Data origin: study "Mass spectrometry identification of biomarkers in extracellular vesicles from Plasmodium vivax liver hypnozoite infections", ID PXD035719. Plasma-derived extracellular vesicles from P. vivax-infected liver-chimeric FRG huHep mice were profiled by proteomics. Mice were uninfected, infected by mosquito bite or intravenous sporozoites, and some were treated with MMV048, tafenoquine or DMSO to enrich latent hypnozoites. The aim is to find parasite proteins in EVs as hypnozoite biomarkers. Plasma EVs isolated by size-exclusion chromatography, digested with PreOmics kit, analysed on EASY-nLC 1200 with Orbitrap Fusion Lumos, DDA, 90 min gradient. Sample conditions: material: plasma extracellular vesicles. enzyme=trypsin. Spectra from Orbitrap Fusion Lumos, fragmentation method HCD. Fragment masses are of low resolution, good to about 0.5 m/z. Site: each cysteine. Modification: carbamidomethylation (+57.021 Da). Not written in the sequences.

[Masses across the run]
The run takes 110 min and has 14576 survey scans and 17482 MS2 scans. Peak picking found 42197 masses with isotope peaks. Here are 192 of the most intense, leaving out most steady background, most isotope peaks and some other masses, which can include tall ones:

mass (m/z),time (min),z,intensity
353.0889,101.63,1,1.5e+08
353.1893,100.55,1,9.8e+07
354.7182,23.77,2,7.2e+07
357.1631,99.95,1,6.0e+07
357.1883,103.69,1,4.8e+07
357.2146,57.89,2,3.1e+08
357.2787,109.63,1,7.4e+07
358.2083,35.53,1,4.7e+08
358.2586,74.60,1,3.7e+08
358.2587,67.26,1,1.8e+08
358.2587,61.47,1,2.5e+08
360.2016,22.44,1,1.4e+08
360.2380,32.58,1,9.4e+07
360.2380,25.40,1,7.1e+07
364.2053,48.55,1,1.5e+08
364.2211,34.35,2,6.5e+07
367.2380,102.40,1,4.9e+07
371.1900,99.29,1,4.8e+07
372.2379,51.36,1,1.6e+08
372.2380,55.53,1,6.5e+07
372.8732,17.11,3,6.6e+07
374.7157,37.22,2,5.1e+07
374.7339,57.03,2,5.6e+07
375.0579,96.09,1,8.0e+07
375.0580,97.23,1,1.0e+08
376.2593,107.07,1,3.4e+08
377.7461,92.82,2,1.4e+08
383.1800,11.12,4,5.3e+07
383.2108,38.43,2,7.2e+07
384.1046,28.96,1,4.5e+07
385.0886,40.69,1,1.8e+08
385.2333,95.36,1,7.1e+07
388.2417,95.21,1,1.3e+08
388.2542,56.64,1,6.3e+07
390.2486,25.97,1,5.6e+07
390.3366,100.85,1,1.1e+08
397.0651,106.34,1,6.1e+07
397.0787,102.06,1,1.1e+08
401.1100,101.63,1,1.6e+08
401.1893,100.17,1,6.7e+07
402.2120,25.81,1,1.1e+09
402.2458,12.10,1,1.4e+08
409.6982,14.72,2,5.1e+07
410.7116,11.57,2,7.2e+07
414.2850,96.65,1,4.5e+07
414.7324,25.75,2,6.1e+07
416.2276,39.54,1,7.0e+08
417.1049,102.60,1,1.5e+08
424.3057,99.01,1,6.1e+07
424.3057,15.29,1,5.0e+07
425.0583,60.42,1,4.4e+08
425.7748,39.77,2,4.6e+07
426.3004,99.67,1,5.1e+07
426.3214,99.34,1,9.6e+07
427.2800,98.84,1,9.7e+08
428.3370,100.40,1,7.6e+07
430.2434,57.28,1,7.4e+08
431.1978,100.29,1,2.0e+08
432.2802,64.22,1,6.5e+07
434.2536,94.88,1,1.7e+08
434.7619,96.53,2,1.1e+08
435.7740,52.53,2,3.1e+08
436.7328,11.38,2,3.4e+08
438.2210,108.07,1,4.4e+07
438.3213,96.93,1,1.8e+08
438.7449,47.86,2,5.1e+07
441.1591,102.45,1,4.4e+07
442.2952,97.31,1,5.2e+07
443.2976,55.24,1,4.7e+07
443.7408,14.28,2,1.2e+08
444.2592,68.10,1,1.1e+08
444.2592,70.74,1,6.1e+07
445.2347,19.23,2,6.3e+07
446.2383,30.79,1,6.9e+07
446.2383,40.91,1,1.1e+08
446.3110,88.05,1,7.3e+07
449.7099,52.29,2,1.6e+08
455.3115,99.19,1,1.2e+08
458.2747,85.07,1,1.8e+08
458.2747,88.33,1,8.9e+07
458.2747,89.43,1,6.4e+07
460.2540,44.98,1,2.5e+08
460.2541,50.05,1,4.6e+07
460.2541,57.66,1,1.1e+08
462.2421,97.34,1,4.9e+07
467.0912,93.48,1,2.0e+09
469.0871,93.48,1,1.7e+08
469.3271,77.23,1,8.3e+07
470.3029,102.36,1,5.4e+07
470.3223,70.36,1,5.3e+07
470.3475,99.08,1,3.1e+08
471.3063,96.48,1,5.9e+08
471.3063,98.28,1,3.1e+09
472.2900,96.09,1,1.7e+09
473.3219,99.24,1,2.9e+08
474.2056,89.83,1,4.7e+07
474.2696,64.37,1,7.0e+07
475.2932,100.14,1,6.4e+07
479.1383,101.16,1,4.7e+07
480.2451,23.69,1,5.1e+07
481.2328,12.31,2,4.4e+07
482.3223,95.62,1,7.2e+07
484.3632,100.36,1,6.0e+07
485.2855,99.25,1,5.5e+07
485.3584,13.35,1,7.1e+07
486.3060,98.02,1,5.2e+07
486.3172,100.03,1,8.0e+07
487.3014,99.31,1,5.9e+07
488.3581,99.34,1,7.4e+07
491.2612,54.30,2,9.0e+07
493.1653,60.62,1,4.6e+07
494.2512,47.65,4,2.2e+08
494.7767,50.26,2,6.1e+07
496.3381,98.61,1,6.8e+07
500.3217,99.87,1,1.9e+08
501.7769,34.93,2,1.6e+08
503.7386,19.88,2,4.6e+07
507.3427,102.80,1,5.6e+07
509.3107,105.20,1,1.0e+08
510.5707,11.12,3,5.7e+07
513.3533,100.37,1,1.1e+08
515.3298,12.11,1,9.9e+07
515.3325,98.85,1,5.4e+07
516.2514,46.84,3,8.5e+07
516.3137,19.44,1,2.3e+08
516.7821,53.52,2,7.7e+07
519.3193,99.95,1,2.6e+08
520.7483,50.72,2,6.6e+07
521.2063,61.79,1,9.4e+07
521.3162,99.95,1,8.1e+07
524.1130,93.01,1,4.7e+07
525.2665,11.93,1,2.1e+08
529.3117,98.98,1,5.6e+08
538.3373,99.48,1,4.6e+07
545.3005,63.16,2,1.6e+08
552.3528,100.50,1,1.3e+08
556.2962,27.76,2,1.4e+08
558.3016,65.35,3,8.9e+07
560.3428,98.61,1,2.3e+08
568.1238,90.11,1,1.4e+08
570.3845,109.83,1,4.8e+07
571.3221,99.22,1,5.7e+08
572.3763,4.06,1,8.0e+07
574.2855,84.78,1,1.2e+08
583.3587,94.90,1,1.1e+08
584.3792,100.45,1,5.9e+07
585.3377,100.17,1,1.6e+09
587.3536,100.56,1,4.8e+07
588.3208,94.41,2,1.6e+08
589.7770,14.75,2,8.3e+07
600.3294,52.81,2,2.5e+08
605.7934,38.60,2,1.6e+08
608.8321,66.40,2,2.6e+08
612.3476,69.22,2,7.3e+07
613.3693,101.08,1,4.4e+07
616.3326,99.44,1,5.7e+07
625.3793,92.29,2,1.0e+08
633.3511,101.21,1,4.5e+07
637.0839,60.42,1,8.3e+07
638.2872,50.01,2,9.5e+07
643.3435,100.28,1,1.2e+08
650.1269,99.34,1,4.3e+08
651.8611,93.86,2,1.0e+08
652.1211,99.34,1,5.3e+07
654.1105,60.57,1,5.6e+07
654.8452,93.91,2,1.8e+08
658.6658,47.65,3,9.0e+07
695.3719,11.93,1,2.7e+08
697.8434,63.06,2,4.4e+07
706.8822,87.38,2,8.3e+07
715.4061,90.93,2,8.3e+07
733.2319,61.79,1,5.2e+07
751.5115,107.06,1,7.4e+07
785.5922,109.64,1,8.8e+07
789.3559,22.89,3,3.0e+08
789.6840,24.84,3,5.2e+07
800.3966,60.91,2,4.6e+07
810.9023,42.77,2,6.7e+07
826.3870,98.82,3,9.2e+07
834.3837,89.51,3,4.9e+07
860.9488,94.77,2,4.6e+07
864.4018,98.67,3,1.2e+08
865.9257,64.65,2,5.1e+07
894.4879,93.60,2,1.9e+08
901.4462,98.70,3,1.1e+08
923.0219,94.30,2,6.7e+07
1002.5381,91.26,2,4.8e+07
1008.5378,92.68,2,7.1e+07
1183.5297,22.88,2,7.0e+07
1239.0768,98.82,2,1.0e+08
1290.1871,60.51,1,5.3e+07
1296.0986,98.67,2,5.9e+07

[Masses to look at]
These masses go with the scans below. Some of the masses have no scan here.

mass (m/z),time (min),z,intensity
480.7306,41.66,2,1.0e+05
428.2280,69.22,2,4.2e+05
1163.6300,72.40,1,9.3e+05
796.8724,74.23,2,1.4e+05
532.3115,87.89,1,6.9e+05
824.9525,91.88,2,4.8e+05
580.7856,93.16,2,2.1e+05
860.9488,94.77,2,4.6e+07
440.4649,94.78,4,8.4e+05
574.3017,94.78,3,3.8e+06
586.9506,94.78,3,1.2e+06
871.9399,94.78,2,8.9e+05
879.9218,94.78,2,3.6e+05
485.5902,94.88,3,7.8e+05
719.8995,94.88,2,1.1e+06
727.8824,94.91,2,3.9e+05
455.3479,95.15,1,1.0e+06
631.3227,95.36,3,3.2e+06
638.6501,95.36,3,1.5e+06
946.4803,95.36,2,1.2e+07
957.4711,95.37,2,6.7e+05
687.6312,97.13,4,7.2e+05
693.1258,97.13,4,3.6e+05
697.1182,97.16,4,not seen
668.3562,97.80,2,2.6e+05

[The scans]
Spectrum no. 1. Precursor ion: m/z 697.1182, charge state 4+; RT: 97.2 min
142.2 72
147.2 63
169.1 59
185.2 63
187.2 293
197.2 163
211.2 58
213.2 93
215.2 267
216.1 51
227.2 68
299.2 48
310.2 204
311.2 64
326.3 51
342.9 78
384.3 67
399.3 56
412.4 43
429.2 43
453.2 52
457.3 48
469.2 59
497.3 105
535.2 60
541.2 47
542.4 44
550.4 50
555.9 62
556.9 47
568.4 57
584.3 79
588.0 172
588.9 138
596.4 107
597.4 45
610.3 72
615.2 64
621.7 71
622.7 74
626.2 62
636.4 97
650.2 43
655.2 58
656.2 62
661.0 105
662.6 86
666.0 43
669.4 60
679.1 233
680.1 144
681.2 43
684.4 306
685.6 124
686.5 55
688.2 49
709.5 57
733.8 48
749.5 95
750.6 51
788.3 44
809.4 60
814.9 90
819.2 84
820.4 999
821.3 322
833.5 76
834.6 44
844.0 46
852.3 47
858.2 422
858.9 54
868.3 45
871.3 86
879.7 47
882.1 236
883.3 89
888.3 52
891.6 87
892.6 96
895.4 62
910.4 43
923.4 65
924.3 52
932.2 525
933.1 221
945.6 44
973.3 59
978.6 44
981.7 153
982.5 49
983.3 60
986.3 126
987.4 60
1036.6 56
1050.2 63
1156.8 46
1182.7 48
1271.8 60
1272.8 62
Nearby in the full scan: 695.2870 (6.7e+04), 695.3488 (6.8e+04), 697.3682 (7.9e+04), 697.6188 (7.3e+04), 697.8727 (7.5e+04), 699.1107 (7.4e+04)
Peptide candidates: {"LTLPDFHVPEITIPEFTIPNVNLK and a calcium ion in place of two protons (+37.947 Da), position not fixed by the fragments": "90%"}
Peak labels: y1 = 147.2, y6 = 684.4, y10²⁺ = 588.0, y11 = 1271.8, y11²⁺ = 636.4, y16²⁺ = 932.2, y17²⁺ = 981.7, y18²⁺ = 1050.2, y21³⁺ = 820.4, y22³⁺ = 858.2, y23³⁺ = 891.6, b2 = 215.2, b4²⁺ = 213.2, b15²⁺ = 871.3, b2-H2O = 197.2, b3-H2O = 310.2, b6-H2O = 669.4, b17-H2O²⁺ = 986.3, a2 = 187.2, y6 iso1 = 685.6

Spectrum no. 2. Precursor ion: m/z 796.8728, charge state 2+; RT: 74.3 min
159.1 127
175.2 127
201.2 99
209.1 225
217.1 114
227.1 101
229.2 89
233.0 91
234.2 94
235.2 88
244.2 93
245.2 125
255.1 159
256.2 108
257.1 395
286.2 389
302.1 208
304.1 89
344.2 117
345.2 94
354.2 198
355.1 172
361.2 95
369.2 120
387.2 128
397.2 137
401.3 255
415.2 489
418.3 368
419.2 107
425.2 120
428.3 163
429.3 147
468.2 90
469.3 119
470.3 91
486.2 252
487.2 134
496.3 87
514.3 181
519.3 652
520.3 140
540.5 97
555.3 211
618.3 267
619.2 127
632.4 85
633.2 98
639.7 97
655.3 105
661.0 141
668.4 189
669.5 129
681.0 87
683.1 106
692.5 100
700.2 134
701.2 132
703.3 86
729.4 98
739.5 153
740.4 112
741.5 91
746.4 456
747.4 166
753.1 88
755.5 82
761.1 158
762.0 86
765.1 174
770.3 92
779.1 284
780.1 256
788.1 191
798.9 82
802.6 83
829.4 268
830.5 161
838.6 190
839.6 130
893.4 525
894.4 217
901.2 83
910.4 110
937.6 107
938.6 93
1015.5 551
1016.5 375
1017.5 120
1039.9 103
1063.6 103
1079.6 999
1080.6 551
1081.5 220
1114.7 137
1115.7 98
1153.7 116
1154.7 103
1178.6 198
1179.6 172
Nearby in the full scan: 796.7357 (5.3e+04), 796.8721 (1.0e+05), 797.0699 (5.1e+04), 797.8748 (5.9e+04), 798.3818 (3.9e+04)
Peptide candidates: {"LGDEVWM(+15.99)QVTGGER": "99%"}
Peak labels: y1 = 175.2, y2 = 304.1, y3 = 361.2, y4 = 418.3, y5 = 519.3, y6 = 618.3, y7 = 746.4, y8 = 893.4, y9 = 1079.6, y9²⁺ = 540.5, y10 = 1178.6, b3 = 286.2, b4 = 415.2, b5 = 514.3, y3-NH3 = 344.2, y4-NH3 = 401.3, y7-NH3 = 729.4, b4-H2O = 397.2, b5-H2O = 496.3, b7-H2O = 829.4, a4 = 387.2, prec-H2O²⁺ = 788.1, imm(W) = 159.1, y4 iso1 = 419.2, y5 iso1 = 520.3, y6 iso1 = 619.2, y7 iso1 = 747.4, b7-H2O iso1 = 830.5, y8 iso1 = 894.4, y9 iso1 = 1080.6, y10 iso1 = 1179.6

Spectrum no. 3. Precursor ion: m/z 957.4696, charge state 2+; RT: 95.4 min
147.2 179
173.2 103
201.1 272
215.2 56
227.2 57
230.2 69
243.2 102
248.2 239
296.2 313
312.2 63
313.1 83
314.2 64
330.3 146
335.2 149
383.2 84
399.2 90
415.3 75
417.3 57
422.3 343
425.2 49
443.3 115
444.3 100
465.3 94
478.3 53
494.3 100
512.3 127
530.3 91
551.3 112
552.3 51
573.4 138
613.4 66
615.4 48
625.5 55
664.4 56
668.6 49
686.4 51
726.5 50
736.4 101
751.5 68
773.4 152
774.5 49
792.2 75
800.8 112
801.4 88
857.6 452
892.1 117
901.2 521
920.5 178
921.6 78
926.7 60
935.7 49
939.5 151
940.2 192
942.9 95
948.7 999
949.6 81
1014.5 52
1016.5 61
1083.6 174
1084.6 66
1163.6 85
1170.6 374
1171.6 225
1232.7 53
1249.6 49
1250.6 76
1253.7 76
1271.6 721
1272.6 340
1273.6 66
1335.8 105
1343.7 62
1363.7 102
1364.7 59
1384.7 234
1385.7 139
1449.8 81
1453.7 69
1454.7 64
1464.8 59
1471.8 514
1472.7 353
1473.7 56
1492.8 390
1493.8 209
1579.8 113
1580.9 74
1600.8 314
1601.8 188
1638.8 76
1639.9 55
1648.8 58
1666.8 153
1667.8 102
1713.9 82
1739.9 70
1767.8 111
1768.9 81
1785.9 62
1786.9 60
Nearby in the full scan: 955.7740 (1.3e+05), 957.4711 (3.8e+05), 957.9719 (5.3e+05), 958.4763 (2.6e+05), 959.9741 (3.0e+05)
Peptide candidates: unassigned

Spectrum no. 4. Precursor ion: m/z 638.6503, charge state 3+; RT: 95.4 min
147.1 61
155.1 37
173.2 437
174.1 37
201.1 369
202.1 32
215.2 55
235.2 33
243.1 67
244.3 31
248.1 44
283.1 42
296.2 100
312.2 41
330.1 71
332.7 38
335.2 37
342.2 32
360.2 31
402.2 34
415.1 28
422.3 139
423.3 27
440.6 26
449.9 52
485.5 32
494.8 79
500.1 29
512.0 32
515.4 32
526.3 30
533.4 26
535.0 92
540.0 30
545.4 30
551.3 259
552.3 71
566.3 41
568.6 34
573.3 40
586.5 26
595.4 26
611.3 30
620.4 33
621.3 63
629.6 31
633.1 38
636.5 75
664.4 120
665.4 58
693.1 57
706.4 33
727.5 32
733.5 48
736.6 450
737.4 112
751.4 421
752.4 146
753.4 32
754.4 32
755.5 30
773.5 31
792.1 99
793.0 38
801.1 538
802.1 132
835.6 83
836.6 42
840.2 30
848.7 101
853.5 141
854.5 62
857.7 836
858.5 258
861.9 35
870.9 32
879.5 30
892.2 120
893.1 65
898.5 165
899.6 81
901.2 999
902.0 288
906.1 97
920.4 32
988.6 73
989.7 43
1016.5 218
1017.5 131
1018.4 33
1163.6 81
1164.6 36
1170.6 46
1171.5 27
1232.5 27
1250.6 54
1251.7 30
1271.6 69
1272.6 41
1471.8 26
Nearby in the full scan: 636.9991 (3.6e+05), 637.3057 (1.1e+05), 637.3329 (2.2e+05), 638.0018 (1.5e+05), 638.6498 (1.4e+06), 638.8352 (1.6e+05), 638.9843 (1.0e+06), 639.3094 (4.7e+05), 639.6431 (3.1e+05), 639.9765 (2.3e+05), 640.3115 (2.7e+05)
Peptide candidates: not identified

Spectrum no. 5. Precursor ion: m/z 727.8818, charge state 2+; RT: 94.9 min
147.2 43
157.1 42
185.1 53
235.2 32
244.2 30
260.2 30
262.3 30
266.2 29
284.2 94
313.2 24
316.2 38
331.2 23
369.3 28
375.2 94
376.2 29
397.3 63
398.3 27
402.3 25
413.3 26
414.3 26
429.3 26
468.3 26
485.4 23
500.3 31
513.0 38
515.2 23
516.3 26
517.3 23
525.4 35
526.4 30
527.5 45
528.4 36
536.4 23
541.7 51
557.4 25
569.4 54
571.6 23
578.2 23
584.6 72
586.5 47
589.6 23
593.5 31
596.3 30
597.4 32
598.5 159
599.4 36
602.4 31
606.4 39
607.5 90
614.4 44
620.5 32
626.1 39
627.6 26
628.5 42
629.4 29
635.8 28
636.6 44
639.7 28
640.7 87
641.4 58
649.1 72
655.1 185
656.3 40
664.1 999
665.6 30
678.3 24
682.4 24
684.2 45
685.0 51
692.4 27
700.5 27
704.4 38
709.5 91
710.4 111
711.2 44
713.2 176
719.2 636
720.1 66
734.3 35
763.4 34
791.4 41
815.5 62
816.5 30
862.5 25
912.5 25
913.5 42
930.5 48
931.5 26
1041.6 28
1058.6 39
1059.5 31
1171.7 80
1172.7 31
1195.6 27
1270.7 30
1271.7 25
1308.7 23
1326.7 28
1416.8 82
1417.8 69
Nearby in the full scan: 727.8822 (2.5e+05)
Peptide candidates: {"SPVLQDIAGYLLK with a calcium ion in place of two protons (+37.947 Da); the site is not settled": "90%"}
Peak labels: y1 = 147.2, y2 = 260.2, y4 = 536.4, y5 = 593.5, y8 = 930.5, y9 = 1058.6, y10 = 1171.7, y11 = 1270.7, b2 = 185.1, b3 = 284.2, b4 = 397.3, b5 = 525.4, b6 = 678.3, b7 = 791.4, b8 = 862.5, b11 = 1195.6, b12 = 1308.7, y8-H2O = 912.5, y8-NH3 = 913.5, y9-NH3 = 1041.6, b3-H2O = 266.2, a2 = 157.1, a4 = 369.3, a7 = 763.4, prec-H2O²⁺ = 719.2, y8 iso1 = 931.5, y9 iso1 = 1059.5, y10 iso1 = 1172.7, y11 iso1 = 1271.7

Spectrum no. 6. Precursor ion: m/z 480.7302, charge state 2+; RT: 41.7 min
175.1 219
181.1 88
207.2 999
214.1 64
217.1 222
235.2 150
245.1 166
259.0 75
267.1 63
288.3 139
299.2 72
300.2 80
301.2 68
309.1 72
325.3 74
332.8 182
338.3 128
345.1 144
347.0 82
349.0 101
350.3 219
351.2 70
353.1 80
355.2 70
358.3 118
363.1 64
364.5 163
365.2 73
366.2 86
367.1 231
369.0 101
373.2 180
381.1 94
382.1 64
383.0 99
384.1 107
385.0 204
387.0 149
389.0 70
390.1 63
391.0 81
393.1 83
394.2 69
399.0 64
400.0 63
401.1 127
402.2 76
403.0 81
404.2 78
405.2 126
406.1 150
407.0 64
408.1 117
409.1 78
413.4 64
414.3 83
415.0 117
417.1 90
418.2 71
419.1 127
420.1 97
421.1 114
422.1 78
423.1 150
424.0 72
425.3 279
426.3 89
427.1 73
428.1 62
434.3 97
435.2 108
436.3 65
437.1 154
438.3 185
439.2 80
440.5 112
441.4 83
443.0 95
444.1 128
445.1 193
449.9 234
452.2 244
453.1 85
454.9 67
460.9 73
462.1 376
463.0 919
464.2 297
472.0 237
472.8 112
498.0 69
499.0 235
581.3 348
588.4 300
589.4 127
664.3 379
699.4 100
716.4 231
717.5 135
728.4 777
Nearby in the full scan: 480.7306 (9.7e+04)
Peptide candidates: {"DEQYHIR": "99%"}
Peak labels: y1 = 175.1, y2 = 288.3, y3 = 425.3, y4 = 588.4, y5 = 716.4, b2 = 245.1, b3 = 373.2, y5-NH3 = 699.4, b3-H2O = 355.2, a2 = 217.1, a3 = 345.1, prec-H2O²⁺ = 472.0, y3 iso1 = 426.3, y4 iso1 = 589.4, y5 iso1 = 717.5

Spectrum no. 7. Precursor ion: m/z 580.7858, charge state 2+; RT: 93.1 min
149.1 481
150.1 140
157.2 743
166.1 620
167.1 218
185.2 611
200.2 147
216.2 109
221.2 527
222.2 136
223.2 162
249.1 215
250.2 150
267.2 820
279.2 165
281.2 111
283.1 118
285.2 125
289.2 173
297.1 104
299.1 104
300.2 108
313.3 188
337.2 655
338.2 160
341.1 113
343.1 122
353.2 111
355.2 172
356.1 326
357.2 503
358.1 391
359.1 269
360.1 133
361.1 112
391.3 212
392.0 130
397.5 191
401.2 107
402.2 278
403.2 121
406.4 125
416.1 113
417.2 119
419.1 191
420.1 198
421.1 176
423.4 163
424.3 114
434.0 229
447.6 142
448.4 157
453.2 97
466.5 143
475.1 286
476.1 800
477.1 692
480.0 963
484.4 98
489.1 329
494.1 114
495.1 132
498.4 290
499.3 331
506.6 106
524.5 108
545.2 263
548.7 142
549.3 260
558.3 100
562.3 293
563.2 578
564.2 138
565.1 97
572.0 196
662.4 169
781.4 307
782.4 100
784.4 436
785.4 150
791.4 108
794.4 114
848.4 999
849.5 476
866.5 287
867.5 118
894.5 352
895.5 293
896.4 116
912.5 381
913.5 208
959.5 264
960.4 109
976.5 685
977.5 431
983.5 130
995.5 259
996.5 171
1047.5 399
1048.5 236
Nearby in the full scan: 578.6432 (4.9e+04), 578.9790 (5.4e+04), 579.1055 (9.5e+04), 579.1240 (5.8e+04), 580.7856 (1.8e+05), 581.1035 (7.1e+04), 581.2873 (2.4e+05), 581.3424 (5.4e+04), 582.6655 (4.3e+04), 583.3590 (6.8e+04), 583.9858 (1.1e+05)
Peptide candidates: not identified

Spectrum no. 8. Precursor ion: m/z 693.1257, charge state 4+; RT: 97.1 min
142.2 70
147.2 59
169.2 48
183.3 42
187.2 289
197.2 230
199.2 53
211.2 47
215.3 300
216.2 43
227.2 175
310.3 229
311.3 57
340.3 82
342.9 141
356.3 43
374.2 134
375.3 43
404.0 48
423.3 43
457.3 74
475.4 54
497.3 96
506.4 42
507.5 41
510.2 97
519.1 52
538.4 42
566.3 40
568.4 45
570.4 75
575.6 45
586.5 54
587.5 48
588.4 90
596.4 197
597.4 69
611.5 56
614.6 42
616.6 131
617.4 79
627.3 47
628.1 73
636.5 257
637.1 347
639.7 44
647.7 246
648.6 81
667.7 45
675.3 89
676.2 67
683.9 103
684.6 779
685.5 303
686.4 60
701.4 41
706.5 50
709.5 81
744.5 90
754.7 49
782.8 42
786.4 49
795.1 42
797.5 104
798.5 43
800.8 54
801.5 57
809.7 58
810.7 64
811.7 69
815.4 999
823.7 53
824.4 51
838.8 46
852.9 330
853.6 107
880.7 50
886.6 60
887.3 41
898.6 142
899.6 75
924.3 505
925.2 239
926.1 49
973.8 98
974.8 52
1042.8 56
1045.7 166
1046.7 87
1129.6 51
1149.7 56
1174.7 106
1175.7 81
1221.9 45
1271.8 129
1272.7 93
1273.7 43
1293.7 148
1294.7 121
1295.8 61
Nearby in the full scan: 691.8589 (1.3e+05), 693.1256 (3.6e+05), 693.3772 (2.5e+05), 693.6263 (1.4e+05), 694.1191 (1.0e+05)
Peptide candidates: none found

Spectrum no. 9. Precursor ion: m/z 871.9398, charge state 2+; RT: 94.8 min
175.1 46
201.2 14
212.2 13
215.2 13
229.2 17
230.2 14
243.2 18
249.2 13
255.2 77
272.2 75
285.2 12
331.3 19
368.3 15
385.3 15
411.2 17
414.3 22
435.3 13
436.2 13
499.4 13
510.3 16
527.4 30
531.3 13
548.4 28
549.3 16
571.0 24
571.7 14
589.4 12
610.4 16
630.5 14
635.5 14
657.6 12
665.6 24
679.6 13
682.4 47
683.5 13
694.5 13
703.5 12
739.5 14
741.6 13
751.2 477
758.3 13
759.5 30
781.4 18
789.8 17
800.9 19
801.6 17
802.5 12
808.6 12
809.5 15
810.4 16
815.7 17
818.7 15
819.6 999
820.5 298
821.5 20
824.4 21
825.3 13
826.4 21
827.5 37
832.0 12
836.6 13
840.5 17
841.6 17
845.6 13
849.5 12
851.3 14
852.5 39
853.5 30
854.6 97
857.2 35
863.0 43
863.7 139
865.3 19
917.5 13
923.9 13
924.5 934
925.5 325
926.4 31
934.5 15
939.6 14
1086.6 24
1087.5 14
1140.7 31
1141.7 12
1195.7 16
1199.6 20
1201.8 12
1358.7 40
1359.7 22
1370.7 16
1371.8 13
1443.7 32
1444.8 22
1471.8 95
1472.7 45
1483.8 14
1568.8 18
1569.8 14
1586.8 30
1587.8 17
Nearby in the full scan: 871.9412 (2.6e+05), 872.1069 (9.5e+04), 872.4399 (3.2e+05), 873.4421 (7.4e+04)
Peptide candidates: unknown

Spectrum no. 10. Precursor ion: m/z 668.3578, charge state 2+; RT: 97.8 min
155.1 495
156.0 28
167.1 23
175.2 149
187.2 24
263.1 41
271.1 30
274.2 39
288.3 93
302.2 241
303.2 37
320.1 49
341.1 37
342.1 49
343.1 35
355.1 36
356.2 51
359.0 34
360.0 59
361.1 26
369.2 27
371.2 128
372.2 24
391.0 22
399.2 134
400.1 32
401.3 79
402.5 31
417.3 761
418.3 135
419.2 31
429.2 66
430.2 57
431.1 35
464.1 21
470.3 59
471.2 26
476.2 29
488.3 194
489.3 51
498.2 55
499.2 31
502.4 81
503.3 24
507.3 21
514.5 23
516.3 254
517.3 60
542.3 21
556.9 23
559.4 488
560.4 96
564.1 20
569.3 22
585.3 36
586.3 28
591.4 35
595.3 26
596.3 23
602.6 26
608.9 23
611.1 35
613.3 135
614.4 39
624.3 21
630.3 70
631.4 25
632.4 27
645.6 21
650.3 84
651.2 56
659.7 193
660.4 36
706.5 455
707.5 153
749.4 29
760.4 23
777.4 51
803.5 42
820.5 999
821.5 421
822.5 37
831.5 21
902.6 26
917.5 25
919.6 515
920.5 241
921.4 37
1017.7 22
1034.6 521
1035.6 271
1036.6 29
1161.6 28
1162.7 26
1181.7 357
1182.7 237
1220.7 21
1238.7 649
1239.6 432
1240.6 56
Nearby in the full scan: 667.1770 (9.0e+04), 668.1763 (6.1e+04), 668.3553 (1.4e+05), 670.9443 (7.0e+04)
Peptide candidates: {"PGFDVNFGTILR": "99%"}
Peak labels: y1 = 175.2, y2 = 288.3, y3 = 401.3, y4 = 502.4, y5 = 559.4, y6 = 706.5, y7 = 820.5, y8 = 919.6, y9 = 1034.6, y10 = 1181.7, y11 = 1238.7, b2 = 155.1, b3 = 302.2, b4 = 417.3, b5 = 516.3, b6 = 630.3, b7 = 777.4, b11 = 1161.6, y7-NH3 = 803.5, y8-NH3 = 902.6, y11-H2O = 1220.7, b4-H2O = 399.2, b5-H2O = 498.2, b6-NH3 = 613.3, b7-NH3 = 760.4, b9-H2O = 917.5, a3 = 274.2, a5 = 488.3, a7 = 749.4, prec-H2O²⁺ = 659.7, b4-H2O iso1 = 400.1, b4 iso1 = 418.3, y4 iso1 = 503.3, b5 iso1 = 517.3, y5 iso1 = 560.4, b6-NH3 iso1 = 614.4, b6 iso1 = 631.4, y6 iso1 = 707.5, y7 iso1 = 821.5, y8 iso1 = 920.5, y9 iso1 = 1035.6, y10 iso1 = 1182.7, y11 iso1 = 1239.6

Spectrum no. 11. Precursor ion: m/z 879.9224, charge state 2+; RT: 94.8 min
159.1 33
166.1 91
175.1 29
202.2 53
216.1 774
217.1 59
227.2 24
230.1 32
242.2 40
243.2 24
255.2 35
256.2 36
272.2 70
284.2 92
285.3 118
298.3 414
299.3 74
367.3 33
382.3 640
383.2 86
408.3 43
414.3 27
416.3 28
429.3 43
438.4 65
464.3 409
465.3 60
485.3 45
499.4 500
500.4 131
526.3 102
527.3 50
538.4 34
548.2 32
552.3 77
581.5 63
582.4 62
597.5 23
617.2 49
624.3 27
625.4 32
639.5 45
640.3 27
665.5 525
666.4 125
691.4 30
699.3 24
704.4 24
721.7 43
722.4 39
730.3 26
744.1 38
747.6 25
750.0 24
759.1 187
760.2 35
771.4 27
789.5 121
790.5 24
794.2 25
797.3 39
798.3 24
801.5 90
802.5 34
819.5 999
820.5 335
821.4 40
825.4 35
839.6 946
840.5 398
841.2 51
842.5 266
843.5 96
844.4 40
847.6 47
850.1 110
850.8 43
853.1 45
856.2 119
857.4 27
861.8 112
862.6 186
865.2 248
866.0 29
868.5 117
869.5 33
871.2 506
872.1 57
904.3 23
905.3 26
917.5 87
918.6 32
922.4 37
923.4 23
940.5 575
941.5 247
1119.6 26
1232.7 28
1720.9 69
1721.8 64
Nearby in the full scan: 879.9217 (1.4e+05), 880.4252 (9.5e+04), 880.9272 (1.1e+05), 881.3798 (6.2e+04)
Peptide candidates: {"IEGNLIFDPSSYLPR and a calcium ion in place of two protons (+37.947 Da), position not fixed by the fragments": "90%"}
Peak labels: y1 = 175.1, y4 = 548.2, y6 = 722.4, y7 = 819.5, y9 = 1119.6, y10 = 1232.7, y13²⁺ = 759.1, b4 = 414.3, b8 = 940.5, y2-NH3 = 255.2, y3-H2O = 367.3, y6-H2O = 704.4, y7-H2O = 801.5, b8-H2O = 922.4, a5 = 499.4, prec-H2O²⁺ = 871.2, y7 iso1 = 820.5, b8 iso1 = 941.5

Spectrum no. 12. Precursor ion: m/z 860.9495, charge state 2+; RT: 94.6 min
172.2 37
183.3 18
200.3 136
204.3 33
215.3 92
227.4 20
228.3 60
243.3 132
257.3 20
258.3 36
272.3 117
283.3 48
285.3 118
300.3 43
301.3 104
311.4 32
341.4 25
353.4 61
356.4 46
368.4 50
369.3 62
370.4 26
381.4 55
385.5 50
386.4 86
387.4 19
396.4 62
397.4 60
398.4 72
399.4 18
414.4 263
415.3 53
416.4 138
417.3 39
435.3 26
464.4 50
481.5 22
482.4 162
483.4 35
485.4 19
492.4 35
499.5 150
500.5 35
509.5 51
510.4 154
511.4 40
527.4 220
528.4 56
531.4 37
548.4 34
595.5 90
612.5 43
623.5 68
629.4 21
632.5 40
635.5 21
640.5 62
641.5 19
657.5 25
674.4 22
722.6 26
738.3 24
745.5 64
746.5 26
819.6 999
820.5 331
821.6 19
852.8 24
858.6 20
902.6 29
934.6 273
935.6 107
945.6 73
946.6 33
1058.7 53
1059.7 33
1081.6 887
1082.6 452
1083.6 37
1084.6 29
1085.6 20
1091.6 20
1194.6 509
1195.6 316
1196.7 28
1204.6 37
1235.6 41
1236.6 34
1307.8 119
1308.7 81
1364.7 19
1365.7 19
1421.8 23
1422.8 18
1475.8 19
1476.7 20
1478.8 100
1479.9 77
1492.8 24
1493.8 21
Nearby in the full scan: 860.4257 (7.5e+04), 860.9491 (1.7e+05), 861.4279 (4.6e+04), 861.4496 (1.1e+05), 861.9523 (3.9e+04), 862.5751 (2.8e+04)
Compared with scan 11, the neutral mass is about 37.95 Da lighter. The peaks in common include that scan's b4, y4, y6 and y7. Moved by the same mass: that scan's b8 to 902.6, y9 to 1081.6, y10 to 1194.6.
Peptide candidates: {"IEGNLIFDPSSYLPR": "99%"}
Peak labels: y3 = 385.5, y4 = 548.4, y5 = 635.5, y6 = 722.6, y7 = 819.6, y8 = 934.6, y9 = 1081.6, y10 = 1194.6, y11 = 1307.8, y13 = 1478.8, b2 = 243.3, b3 = 300.3, b4 = 414.4, b5 = 527.4, b6 = 640.5, b8 = 902.6, y3-NH3 = 368.4, y4-NH3 = 531.4, b4-H2O = 396.4, b5-H2O = 509.5, b5-NH3 = 510.4, b6-NH3 = 623.5, a2 = 215.3, a4 = 386.4, a5 = 499.5, a6 = 612.5, a10 = 1058.7, y2 or a3 = 272.3, b4 iso1 = 415.3, b5-NH3 iso1 = 511.4, b5 iso1 = 528.4, b6 iso1 = 641.5, y7 iso1 = 820.5, y8 iso1 = 935.6, y9 iso1 = 1082.6, y10 iso1 = 1195.6, y11 iso1 = 1308.7, y13 iso1 = 1479.9

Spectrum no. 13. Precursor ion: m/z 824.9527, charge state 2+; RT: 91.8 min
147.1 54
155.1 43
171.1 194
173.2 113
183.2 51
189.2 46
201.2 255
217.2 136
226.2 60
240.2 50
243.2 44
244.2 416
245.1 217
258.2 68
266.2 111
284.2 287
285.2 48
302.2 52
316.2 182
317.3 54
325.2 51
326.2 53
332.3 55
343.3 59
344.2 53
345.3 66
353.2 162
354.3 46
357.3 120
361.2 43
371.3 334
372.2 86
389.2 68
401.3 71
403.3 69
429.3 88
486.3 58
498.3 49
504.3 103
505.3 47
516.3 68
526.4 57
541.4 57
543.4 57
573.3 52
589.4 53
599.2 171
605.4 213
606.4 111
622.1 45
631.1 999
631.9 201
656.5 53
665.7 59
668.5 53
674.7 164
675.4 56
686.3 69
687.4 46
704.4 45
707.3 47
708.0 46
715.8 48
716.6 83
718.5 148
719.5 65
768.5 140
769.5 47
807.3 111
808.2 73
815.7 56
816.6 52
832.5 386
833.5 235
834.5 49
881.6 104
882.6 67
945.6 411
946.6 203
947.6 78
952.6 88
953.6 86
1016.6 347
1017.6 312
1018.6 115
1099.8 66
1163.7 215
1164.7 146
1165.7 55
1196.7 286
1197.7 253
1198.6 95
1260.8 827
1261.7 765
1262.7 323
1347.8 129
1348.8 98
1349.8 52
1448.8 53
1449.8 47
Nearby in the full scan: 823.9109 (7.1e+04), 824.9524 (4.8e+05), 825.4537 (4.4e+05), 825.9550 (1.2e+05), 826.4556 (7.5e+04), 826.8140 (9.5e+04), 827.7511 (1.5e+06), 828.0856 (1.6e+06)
Peptide candidates: {"LSTSPFALNLTM(+15.99)LPK": "99%"}
Peak labels: y1 = 147.1, y2 = 244.2, y3 = 357.3, y4 = 504.3, y5 = 605.4, y6 = 718.5, y7 = 832.5, y8 = 945.6, y9 = 1016.6, y10 = 1163.7, y11 = 1260.8, y11²⁺ = 631.1, y12 = 1347.8, y12²⁺ = 674.7, y13 = 1448.8, y14²⁺ = 768.5, b2 = 201.2, b3 = 302.2, b4 = 389.2, b7 = 704.4, y2-H2O = 226.2, b2-H2O = 183.2, b3-H2O = 284.2, b4-H2O = 371.3, b7-H2O = 686.3, a2 = 173.2, a4 = 361.2, b4-H2O iso1 = 372.2, y4 iso1 = 505.3, y5 iso1 = 606.4, y6 iso1 = 719.5, y7 iso1 = 833.5, y8 iso1 = 946.6, y10 iso1 = 1164.7, y11 iso1 = 1261.7, y12 iso1 = 1348.8, y13 iso1 = 1449.8

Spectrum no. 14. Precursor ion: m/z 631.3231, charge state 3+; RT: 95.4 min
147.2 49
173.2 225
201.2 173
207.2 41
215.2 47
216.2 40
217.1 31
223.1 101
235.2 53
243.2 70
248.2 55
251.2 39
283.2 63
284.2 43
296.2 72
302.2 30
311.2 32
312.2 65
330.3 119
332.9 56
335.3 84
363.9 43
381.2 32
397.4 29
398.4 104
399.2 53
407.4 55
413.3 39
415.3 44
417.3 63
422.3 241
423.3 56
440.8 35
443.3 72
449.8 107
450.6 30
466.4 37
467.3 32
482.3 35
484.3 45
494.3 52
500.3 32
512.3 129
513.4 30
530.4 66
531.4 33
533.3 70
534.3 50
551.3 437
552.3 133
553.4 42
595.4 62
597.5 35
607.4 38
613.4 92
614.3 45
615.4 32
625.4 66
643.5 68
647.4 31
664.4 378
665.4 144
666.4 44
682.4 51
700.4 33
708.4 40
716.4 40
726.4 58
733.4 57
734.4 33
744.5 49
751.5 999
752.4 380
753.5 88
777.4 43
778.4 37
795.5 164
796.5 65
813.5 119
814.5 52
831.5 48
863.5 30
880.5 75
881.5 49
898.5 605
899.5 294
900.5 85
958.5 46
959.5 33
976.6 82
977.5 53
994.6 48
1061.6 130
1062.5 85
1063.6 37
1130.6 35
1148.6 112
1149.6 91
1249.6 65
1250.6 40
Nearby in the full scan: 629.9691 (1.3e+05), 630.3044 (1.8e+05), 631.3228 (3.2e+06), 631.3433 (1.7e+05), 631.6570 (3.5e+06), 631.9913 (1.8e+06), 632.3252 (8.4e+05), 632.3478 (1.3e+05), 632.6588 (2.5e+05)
Peptide candidates: {"LSLESLTSYFSIESSTK": "99%"}
Peak labels: y1 = 147.2, y2 = 248.2, y3 = 335.3, y4 = 422.3, y5 = 551.3, y6 = 664.4, y7 = 751.5, y8 = 898.5, y8²⁺ = 449.8, y9 = 1061.6, y10 = 1148.6, y11 = 1249.6, b2 = 201.2, b4 = 443.3, b5 = 530.4, b6 = 643.5, b7 = 744.5, b8 = 831.5, b9 = 994.6, y5-H2O = 533.3, y6-NH3 = 647.4, y7-H2O = 733.4, b3-H2O = 296.2, b5-H2O = 512.3, b7-H2O = 726.4, b8-H2O = 813.5, b9-H2O = 976.6, a2 = 173.2, y4 iso1 = 423.3, b5-H2O iso1 = 513.4, y5 iso1 = 552.3, y6 iso1 = 665.4, y7 iso1 = 752.4, b8-H2O iso1 = 814.5, y8 iso1 = 899.5, b9-H2O iso1 = 977.5, y9 iso1 = 1062.5, y10 iso1 = 1149.6, y11 iso1 = 1250.6

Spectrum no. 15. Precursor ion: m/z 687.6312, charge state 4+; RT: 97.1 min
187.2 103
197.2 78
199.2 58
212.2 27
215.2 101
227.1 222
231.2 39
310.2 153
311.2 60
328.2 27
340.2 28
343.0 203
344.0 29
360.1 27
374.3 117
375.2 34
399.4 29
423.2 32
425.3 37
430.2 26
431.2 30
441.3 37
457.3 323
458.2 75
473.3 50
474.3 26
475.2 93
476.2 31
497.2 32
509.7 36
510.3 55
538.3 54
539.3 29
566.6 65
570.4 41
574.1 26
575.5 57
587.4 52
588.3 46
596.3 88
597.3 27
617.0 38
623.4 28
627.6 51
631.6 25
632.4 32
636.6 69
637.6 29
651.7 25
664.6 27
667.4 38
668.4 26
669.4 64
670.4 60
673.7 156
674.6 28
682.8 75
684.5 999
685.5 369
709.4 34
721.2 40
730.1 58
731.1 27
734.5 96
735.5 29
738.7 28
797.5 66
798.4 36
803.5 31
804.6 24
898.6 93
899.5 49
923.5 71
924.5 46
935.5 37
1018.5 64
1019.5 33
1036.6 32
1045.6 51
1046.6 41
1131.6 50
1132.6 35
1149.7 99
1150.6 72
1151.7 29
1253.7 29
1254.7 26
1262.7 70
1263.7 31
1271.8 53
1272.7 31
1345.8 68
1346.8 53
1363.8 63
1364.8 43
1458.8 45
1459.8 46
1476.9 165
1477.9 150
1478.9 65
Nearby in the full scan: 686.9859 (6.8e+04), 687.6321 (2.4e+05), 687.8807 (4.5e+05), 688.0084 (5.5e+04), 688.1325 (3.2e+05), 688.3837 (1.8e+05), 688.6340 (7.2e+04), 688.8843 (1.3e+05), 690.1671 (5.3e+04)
Against scan 1, the neutral mass is about 37.95 Da lighter. Recurring here: scan 1's b2, y6 and y11.
Peptide candidates: {"LTLPDFHVPEITIPEFTIPNVNLK": "99%"}
Peak labels: y3 = 374.3, y4 = 473.3, y5 = 587.4, y6 = 684.5, y6²⁺ = 343.0, y7 = 797.5, y8 = 898.6, y9 = 1045.6, y11 = 1271.8, b2 = 215.2, b3 = 328.2, b4 = 425.3, b8 = 923.5, b10 = 1149.7, b11 = 1262.7, b12 = 1363.8, b13 = 1476.9, y5-NH3 = 570.4, y6-NH3 = 667.4, y11-H2O = 1253.7, y13-H2O²⁺ = 734.5, b2-H2O = 197.2, b3-H2O = 310.2, b6-H2O = 669.4, b10-H2O = 1131.6, b12-H2O = 1345.8, b12-H2O²⁺ = 673.7, b13-H2O = 1458.8, a2 = 187.2, y3 iso1 = 375.2, y6 iso1 = 685.5, y7 iso1 = 798.4, y8 iso1 = 899.5, b8 iso1 = 924.5, y9 iso1 = 1046.6, b10-H2O iso1 = 1132.6, b10 iso1 = 1150.6, b11 iso1 = 1263.7, y11 iso1 = 1272.7, b12-H2O iso1 = 1346.8, b12 iso1 = 1364.8, b13-H2O iso1 = 1459.8, b13 iso1 = 1477.9

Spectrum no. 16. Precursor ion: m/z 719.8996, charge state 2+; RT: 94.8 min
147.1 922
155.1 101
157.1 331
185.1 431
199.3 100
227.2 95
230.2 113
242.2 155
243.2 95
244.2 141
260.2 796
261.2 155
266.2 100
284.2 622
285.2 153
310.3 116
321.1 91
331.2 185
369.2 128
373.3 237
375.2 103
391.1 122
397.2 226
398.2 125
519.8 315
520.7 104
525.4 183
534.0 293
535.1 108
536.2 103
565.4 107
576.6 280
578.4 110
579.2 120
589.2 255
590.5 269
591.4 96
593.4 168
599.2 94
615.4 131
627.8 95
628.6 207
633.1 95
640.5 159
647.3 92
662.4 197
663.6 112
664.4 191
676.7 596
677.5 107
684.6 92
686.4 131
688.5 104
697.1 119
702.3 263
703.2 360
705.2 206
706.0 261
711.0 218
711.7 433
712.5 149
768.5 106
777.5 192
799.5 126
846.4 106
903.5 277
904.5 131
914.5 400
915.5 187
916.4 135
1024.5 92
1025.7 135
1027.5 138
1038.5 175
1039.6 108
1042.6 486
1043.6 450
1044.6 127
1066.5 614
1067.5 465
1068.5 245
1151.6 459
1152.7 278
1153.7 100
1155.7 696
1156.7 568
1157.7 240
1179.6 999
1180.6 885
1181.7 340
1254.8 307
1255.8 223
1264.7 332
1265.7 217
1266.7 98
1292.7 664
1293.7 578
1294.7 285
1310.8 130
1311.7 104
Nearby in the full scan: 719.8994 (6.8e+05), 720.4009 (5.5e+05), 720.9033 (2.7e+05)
Relative to scan 5, the neutral mass is about 15.96 Da lighter. The peaks in common include scan 5's b2, b3, b4, b5, y1, y2 and y5. Shifted by that mass: that scan's b6 to 662.4, b8 to 846.4, b11 to 1179.6, b12 to 1292.7, y8 to 914.5.
Peptide candidates: {"SPVLQDIAGYLLK + a sodium ion in place of a proton (+21.982 Da) (site open)": "90%"}
Peak labels: y1 = 147.1, y2 = 260.2, y3 = 373.3, y5 = 593.4, y6 = 664.4, y7 = 777.5, y8 = 914.5, y9 = 1042.6, y10 = 1155.7, y10²⁺ = 578.4, y11 = 1254.8, y11²⁺ = 627.8, y12²⁺ = 676.7, b2 = 185.1, b3 = 284.2, b4 = 397.2, b5 = 525.4, b6 = 662.4, b8 = 846.4, b9 = 903.5, b10 = 1066.5, b11 = 1179.6, b12 = 1292.7, y2-H2O = 242.2, y9-H2O = 1024.5, b3-H2O = 266.2, a2 = 157.1, a4 = 369.2, a10 = 1038.5, prec-H2O²⁺ = 711.0, b6 iso1 = 663.6, b9 iso1 = 904.5, y8 iso1 = 915.5, b10 iso1 = 1067.5, y10 iso1 = 1156.7, b11 iso1 = 1180.6, y11 iso1 = 1255.8, b12 iso1 = 1293.7

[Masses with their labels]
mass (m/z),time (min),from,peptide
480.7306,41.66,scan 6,DEQYHIR
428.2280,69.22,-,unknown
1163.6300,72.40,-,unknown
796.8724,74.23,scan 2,LGDEVWM(+15.99)QVTGGER
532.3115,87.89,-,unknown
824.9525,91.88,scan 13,LSTSPFALNLTM(+15.99)LPK
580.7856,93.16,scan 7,unknown
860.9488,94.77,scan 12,IEGNLIFDPSSYLPR
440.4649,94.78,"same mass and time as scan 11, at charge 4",IEGNLIFDPSSYLPR with a calcium ion in place of two protons (+37.947 Da) (unlocalised)
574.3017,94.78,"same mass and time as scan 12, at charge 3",IEGNLIFDPSSYLPR
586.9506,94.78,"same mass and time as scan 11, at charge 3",IEGNLIFDPSSYLPR + a calcium ion in place of two protons (+37.947 Da) (site open)
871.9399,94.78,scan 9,unknown
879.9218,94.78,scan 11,IEGNLIFDPSSYLPR with a calcium ion in place of two protons (+37.947 Da); the site is not settled
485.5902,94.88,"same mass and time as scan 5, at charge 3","SPVLQDIAGYLLK and a calcium ion in place of two protons (+37.947 Da), position not fixed by the fragments"
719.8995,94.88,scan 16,SPVLQDIAGYLLK with a sodium ion in place of a proton (+21.982 Da); the site is not settled
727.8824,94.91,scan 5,SPVLQDIAGYLLK with a calcium ion in place of two protons (+37.947 Da); the site is not settled
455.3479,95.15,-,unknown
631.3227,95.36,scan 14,LSLESLTSYFSIESSTK
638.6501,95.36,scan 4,unknown
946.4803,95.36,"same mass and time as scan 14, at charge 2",LSLESLTSYFSIESSTK
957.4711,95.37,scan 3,unknown
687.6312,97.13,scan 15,LTLPDFHVPEITIPEFTIPNVNLK
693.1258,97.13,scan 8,unknown
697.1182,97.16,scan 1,"LTLPDFHVPEITIPEFTIPNVNLK and a calcium ion in place of two protons (+37.947 Da), position not fixed by the fragments"
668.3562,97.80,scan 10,PGFDVNFGTILR